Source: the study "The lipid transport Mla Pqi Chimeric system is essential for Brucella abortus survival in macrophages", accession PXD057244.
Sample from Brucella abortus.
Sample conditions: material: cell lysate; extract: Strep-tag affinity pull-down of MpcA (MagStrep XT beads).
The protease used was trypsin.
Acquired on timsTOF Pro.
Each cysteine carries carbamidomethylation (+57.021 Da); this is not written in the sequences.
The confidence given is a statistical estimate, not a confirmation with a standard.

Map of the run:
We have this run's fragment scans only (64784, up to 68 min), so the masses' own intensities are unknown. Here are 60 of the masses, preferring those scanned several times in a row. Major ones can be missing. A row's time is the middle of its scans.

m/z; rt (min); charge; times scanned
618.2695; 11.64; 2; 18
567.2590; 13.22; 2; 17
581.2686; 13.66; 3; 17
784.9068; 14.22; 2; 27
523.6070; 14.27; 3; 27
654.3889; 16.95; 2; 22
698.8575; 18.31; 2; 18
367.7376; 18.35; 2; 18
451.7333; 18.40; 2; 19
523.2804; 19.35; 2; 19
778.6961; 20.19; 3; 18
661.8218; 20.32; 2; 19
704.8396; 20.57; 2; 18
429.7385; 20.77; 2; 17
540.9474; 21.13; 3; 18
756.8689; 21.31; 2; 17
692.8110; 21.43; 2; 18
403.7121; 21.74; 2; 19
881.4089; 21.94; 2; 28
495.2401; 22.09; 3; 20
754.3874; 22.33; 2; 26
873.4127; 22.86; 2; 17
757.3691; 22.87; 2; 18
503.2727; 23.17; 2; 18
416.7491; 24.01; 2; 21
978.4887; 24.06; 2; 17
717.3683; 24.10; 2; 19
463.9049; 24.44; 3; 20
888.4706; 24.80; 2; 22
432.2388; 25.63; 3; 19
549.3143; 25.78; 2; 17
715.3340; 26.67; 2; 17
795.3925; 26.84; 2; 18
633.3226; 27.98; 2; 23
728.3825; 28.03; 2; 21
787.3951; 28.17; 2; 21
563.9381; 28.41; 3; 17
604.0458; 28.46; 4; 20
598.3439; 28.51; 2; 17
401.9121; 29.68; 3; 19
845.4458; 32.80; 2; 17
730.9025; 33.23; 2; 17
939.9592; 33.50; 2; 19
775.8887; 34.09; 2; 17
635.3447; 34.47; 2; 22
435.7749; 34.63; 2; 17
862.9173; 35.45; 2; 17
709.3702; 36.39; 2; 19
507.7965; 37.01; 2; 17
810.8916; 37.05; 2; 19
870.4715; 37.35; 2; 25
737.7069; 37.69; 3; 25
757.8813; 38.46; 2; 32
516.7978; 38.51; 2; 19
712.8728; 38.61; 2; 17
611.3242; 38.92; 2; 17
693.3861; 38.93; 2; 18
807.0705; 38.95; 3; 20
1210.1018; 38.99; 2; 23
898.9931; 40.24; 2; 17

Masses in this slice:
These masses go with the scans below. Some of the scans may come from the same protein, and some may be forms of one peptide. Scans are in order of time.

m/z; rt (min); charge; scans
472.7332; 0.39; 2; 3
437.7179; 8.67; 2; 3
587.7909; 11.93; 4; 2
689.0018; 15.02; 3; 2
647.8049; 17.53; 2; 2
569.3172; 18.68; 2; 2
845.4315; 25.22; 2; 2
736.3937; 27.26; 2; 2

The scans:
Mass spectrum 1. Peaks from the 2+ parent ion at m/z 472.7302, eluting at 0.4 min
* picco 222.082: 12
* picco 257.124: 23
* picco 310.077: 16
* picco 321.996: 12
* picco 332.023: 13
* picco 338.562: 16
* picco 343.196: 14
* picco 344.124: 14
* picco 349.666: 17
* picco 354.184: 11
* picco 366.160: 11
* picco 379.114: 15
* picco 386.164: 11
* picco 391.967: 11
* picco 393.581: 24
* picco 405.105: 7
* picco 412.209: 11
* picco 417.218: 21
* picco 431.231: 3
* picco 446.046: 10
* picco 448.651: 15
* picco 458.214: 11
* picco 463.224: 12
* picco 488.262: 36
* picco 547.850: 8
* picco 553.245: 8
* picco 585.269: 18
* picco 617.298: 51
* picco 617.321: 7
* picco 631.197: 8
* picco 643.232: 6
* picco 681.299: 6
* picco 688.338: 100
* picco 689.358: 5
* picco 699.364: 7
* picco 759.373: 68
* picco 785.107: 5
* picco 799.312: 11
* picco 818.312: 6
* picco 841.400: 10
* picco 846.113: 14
Proposed peptide: NAAAEAGNAR
Reliability: firm, 99%
Close rivals: none
Labelled peaks:
417.22  y4
488.26  y5
617.30  y6
688.34  y7
759.37  y8
257.12  b3
585.27  b7
681.30  b8-H2O

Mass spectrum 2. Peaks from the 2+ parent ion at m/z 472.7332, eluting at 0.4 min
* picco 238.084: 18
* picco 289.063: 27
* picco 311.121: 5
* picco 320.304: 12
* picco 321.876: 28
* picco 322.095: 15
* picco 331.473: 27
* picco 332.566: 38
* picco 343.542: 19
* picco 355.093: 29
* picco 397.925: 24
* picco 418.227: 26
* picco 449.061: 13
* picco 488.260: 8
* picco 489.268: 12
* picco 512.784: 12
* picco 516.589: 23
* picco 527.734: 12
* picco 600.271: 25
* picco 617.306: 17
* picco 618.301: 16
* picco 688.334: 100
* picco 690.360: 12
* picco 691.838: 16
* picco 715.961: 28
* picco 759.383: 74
The same precursor as scan 1 and at about the same time. Recurring here: that scan's y5, y6, y7 and y8.
Proposed peptide: NAAAEAGNAR
Reliability: good, 90%
Close rivals: none
Labelled peaks:
488.26  y5
617.31  y6
688.33  y7
759.38  y8
600.27  y6-NH3

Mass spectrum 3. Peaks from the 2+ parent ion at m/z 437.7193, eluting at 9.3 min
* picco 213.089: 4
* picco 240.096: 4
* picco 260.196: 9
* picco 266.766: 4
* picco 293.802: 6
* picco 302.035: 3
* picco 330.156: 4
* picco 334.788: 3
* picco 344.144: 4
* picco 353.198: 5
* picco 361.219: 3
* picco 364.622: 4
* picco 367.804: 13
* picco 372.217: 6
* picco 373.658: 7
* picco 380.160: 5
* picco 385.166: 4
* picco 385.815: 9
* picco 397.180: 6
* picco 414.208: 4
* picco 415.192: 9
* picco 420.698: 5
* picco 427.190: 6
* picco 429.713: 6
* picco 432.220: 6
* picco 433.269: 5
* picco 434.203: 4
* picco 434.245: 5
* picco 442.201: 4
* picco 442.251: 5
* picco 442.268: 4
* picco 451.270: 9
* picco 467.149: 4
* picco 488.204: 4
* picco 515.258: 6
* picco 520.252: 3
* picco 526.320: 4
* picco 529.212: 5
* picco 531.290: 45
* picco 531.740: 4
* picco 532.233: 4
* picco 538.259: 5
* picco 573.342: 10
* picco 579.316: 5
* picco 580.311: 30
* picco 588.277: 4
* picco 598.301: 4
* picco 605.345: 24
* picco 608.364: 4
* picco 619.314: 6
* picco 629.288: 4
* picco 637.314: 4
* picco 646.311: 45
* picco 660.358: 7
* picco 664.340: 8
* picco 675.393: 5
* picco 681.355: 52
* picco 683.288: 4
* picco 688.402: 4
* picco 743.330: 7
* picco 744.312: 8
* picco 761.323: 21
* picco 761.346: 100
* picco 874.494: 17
Proposed peptide: IDDVEQR
Reliability: firm, 99%
Close rivals: none
Labelled peaks:
432.22  y3
531.29  y4
646.31  y5
761.35  y6
344.14  b3
414.21  y3-H2O
415.19  y3-NH3
629.29  y5-NH3
743.33  y6-H2O
744.31  y6-NH3
683.29  b6-NH3

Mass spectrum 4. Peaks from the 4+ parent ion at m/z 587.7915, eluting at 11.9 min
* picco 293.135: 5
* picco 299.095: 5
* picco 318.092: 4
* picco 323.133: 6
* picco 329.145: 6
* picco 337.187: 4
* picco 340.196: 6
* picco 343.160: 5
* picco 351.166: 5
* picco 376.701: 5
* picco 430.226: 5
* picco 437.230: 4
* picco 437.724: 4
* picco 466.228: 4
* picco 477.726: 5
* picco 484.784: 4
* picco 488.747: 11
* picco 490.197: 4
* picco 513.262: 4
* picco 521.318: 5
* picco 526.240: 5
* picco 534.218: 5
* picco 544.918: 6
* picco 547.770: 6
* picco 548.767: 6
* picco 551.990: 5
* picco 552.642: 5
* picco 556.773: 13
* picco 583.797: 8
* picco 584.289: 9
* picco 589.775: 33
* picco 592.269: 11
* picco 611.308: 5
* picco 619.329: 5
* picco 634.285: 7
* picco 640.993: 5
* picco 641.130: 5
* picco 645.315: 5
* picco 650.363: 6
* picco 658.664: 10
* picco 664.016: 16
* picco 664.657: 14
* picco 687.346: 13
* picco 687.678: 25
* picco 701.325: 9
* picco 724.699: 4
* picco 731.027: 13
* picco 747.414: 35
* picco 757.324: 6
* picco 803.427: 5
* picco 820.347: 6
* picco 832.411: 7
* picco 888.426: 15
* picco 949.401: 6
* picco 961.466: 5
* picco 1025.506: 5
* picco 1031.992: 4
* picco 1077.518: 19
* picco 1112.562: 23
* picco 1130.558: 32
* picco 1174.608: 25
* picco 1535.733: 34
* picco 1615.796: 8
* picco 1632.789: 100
Proposed peptide: GTEAASAKPPAAEAAHAEARPCGK
Reliability: good, 90%
Close rivals: none
Labelled peaks:
888.43  y8
1025.51  y9
548.77  y10++
584.29  y11++
1535.73  y15
1632.79  y16
611.31  y18+++
687.68  y21+++
337.19  internal-PPAA
343.16  internal-AAEA
466.23  internal-PPAAE

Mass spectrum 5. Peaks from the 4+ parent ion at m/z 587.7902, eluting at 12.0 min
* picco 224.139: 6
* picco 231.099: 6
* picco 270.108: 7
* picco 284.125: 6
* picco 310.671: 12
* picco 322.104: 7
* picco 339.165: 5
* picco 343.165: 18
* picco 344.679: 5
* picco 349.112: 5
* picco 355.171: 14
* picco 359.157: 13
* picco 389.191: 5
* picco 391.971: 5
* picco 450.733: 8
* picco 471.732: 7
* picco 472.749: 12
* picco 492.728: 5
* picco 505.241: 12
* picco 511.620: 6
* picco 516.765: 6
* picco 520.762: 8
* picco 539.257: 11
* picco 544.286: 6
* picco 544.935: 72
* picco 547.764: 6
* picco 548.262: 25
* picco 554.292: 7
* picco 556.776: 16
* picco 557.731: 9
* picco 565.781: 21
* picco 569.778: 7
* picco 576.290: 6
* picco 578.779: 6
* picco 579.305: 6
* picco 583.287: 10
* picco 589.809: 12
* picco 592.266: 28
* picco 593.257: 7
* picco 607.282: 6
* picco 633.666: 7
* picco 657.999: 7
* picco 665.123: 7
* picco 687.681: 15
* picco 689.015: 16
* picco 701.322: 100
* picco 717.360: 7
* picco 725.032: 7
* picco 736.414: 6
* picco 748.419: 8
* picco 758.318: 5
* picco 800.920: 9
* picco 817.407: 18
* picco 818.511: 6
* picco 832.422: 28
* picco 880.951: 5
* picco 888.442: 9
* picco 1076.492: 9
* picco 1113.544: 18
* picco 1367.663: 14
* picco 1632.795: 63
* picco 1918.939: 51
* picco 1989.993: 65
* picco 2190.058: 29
Same precursor as scan 4 and at about the same time. The peaks in common include scan 4's y8, y16 and y21+++.
Proposed peptide: GTEAASAKPPAAEAAHAEARPCGK
Reliability: good, 90%
Close rivals: none
Labelled peaks:
344.68  y6++
817.41  y7
888.44  y8
1367.66  y13
1632.80  y16
544.94  y16+++
880.95  y17++
1918.94  y19
1989.99  y20
687.68  y21+++
2190.06  y22
359.16  b4
270.11  b3-H2O
583.29  p-H2O++++

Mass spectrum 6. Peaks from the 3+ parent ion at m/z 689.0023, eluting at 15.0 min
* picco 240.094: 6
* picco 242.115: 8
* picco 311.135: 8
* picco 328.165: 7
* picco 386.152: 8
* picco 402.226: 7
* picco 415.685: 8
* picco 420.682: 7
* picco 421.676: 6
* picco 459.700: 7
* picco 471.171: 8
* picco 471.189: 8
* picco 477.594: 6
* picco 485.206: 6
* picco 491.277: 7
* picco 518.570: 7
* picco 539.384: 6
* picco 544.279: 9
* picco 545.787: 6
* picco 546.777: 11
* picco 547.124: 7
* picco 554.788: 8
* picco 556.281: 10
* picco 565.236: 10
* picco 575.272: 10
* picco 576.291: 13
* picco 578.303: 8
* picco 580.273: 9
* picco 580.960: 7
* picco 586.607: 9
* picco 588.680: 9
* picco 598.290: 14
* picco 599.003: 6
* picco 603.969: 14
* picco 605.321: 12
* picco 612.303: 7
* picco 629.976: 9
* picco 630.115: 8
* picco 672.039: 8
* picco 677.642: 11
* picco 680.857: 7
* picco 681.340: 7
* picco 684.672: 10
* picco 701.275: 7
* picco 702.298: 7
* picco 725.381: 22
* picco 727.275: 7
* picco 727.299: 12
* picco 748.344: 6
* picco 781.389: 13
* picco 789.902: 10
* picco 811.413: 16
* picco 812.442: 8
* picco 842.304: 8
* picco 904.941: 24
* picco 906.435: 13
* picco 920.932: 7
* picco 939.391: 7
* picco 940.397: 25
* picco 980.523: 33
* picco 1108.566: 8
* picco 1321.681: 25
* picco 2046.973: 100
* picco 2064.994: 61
Proposed peptide: QQACQQNVQPAHVAESAAK
Reliability: good, 90%
Close rivals: none
Labelled peaks:
576.29  y6
812.44  y8
980.52  y10
1108.57  y11
554.79  y11++
1321.68  y13
725.38  y14++
904.94  y17++
328.17  b3
545.79  y11-H2O++
240.09  b2-NH3
311.14  b3-NH3
471.17  b4-NH3
727.28  b6-NH3
940.40  b8-NH3
2064.99  p

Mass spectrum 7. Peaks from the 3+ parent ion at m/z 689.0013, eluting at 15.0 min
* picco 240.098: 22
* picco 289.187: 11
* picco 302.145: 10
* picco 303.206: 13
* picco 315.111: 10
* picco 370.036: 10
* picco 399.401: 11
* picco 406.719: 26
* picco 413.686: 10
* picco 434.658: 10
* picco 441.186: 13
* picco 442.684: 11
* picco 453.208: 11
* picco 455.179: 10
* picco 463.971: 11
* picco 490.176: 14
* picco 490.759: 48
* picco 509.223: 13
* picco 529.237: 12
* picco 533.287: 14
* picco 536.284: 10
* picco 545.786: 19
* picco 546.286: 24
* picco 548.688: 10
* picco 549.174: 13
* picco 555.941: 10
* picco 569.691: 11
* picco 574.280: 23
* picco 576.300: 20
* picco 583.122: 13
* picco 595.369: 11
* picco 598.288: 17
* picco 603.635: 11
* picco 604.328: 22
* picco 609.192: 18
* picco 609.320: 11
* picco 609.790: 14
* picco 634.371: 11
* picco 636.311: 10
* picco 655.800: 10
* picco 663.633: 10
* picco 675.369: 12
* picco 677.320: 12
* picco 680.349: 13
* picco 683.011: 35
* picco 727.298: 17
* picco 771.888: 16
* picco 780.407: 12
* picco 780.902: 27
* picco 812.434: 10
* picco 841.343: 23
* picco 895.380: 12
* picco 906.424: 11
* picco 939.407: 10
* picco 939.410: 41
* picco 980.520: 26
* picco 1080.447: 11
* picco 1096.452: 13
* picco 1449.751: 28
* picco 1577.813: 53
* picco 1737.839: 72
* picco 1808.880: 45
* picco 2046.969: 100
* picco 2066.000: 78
The same precursor as scan 6 and at about the same time. Recurring here: that scan's y6, y8 and y10.
Proposed peptide: QQACQQNVQPAHVAESAAK
Reliability: firm, 99%
Close rivals: none
Labelled peaks:
289.19  y3
576.30  y6
675.37  y7
812.43  y8
406.72  y8++
980.52  y10
490.76  y10++
604.33  y12++
1449.75  y14
1577.81  y15
1737.84  y16
1808.88  y17
603.64  y17+++
545.79  y11-H2O++
780.41  y15-H2O++
780.90  y15-NH3++
240.10  b2-NH3
939.41  b8-H2O
546.29  y11-H2O++ isotope

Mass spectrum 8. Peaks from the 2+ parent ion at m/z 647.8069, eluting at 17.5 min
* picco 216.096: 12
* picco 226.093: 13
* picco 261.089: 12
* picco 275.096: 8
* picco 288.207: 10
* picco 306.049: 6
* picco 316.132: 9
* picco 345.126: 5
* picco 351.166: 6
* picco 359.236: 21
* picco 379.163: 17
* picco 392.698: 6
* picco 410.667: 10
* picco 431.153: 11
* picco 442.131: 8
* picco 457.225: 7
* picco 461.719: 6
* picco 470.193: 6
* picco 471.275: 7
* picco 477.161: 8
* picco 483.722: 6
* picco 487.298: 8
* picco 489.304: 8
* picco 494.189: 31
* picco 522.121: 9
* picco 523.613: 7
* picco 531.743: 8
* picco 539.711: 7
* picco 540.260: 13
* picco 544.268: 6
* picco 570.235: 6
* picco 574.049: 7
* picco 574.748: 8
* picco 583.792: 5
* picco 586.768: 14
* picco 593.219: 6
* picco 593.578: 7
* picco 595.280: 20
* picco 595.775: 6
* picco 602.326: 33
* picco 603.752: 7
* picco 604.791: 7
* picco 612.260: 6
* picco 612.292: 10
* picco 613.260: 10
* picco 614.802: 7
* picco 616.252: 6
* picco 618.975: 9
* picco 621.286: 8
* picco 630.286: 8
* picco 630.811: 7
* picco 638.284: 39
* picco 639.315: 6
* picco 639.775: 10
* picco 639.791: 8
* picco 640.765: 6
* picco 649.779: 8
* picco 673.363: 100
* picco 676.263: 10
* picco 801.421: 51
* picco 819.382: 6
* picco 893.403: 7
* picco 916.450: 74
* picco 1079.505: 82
Proposed peptide: SQYDQADQALR
Reliability: firm, 99%
Close rivals: none
Labelled peaks:
288.21  y2
359.24  y3
487.30  y4
602.33  y5
673.36  y6
801.42  y7
916.45  y8
1079.51  y9
540.26  y9++
216.10  b2
379.16  b3
494.19  b4
392.70  y7-NH3++
531.74  y9-NH3++
595.28  y10-H2O++
595.78  y10-NH3++
477.16  b4-NH3
676.26  b6-NH3
351.17  a3

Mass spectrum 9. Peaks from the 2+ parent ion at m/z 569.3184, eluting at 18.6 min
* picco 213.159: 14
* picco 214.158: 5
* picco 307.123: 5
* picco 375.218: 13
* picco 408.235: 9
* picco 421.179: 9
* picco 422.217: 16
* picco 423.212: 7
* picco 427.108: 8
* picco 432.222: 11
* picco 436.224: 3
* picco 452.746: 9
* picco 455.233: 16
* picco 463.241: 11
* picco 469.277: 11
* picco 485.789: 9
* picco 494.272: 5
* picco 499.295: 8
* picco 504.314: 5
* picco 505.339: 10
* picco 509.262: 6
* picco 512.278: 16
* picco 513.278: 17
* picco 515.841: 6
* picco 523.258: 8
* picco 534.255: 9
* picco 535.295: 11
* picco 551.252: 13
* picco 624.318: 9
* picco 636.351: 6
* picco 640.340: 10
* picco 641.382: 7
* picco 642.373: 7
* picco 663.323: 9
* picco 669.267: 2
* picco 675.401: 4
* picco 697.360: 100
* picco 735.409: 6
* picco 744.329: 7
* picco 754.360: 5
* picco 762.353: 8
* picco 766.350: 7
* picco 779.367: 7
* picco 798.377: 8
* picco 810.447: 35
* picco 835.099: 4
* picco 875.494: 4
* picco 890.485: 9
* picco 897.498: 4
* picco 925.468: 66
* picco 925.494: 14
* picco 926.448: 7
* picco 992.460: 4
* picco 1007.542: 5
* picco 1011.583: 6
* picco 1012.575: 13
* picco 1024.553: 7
Proposed peptide: LVDIGQHVEK
Reliability: firm, 99%
Close rivals: none
Labelled peaks:
375.22  y3
512.28  y4
640.34  y5
697.36  y6
810.45  y7
925.47  y8
463.24  y8++
1024.55  y9
213.16  b2
494.27  y4-H2O

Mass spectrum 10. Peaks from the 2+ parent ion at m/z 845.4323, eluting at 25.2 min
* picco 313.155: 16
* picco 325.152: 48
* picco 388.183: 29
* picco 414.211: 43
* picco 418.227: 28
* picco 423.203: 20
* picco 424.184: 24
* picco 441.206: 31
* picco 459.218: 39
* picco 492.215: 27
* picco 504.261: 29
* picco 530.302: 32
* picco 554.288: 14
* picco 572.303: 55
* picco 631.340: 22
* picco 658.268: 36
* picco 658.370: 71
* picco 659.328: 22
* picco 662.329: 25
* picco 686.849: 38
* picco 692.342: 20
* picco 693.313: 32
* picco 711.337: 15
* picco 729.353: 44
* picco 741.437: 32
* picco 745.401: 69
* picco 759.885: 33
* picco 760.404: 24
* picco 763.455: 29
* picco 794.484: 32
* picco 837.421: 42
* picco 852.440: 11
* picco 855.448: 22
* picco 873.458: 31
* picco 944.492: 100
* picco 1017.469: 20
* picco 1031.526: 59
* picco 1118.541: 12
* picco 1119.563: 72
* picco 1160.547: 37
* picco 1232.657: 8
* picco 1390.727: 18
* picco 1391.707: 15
Proposed peptide: TAQSALSSAQSQLGNAR
Reliability: firm, 99%
Close rivals: none
Labelled peaks:
530.30  y5
658.37  y6
745.40  y7
873.46  y8
944.49  y9
1031.53  y10
1118.54  y11
388.18  b4
459.22  b5
572.30  b6
659.33  b7
1160.55  b12
855.45  y8-H2O
686.85  y14-NH3++
441.21  b5-H2O
554.29  b6-H2O
729.35  b8-NH3
631.34  a7

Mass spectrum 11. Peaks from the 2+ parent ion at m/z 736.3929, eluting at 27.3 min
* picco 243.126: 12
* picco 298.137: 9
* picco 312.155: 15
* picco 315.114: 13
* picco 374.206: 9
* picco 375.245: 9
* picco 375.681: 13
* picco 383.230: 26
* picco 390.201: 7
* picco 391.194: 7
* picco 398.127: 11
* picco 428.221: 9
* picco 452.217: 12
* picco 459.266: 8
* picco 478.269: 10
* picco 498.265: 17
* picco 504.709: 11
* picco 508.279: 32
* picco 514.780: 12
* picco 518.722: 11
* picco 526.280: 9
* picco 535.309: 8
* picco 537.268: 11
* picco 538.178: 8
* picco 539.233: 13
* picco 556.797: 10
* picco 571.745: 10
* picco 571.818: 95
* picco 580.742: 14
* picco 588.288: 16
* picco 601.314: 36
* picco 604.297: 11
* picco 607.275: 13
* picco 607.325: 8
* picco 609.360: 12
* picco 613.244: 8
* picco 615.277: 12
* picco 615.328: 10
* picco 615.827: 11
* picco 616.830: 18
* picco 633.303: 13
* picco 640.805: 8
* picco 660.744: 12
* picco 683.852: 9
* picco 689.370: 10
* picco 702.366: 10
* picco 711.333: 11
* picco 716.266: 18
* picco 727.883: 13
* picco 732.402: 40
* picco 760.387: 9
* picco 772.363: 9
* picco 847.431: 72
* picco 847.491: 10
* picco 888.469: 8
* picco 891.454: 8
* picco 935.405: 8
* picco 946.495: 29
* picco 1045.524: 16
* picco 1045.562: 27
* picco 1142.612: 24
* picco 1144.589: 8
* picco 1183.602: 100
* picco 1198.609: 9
Proposed peptide: ELSPVVDAQTGTVR
Reliability: firm, 99%
Close rivals: none
Labelled peaks:
732.40  y7
847.43  y8
946.50  y9
1045.56  y10
1142.61  y11
571.82  y11++
615.33  y12++
526.28  b5
1198.61  b12
514.78  y10-NH3++
312.16  b3-H2O
508.28  b5-H2O
727.88  p-NH3++
383.23  internal-SPVV
615.83  y12++ isotope

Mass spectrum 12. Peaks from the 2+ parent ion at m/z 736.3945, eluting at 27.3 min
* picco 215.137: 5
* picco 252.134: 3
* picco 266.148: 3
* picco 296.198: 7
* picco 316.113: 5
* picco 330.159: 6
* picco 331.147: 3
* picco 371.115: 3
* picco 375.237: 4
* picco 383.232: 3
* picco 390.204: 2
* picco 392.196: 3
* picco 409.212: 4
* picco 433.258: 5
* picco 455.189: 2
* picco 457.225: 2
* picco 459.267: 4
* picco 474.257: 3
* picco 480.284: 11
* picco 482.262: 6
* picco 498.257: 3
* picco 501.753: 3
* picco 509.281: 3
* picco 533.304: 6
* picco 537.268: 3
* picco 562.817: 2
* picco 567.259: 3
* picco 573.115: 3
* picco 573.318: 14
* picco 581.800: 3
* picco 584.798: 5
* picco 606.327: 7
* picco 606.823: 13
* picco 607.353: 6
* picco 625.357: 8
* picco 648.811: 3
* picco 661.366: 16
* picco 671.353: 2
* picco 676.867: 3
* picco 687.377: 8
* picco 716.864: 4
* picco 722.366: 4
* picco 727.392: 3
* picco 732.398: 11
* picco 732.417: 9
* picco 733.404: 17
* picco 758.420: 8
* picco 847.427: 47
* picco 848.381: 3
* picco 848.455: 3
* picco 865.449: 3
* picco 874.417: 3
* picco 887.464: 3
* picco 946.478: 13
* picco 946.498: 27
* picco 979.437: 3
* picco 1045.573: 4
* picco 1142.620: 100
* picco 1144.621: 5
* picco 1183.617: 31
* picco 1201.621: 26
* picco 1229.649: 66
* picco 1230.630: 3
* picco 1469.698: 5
The same precursor as scan 11 and at about the same time. The peaks in common include scan 11's y7, y8, y9, y10 and y11.
Proposed peptide: ELSPVVDAQTGTVR
Reliability: firm, 99%
Close rivals: none
Labelled peaks:
375.24  y3
533.30  y5
661.37  y6
732.40  y7
847.43  y8
946.50  y9
1045.57  y10
1142.62  y11
1229.65  y12
625.36  b6
606.33  y12-H2O++
606.82  y12-NH3++
409.21  b4-H2O
607.35  b6-H2O
722.37  b7-H2O
215.14  a2
727.39  p-H2O++
296.20  internal-PVV
383.23  internal-SPVV
482.26  internal-PVVDA

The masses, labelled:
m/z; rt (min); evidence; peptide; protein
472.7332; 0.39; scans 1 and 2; NAAAEAGNAR; Phosphatase, Ppx/GppA family (Q578H3)
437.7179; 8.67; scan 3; IDDVEQR; HlyD family secretion protein (Q579D4)
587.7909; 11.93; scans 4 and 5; GTEAASAKPPAAEAAHAEARPCGK; Phosphatase, Ppx/GppA family (Q578H3)
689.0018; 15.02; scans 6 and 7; QQACQQNVQPAHVAESAAK; Phosphatase, Ppx/GppA family (Q578H3)
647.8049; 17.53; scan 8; SQYDQADQALR; HlyD family secretion protein (Q579D4)
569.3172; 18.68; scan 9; LVDIGQHVEK; HlyD family secretion protein (Q579D4)
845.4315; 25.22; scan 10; TAQSALSSAQSQLGNAR; HlyD family secretion protein (Q579D4)
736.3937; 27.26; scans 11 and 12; ELSPVVDAQTGTVR; HlyD family secretion protein (Q579D4)

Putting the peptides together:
- Scans 1, 2, 4, 5, 6 and 7: 3 peptides of Phosphatase, Ppx/GppA family (BruAb2_0544, Q578H3). These scans cover residues 29-38, 75-98 and 111-129 of its 498 residues.
- Scans 3, 8, 9, 10, 11 and 12: 5 peptides of HlyD family secretion protein (BruAb2_0317, Q579D4). These scans cover residues 82-91, 98-104, 143-170 and 250-263 of its 372 residues.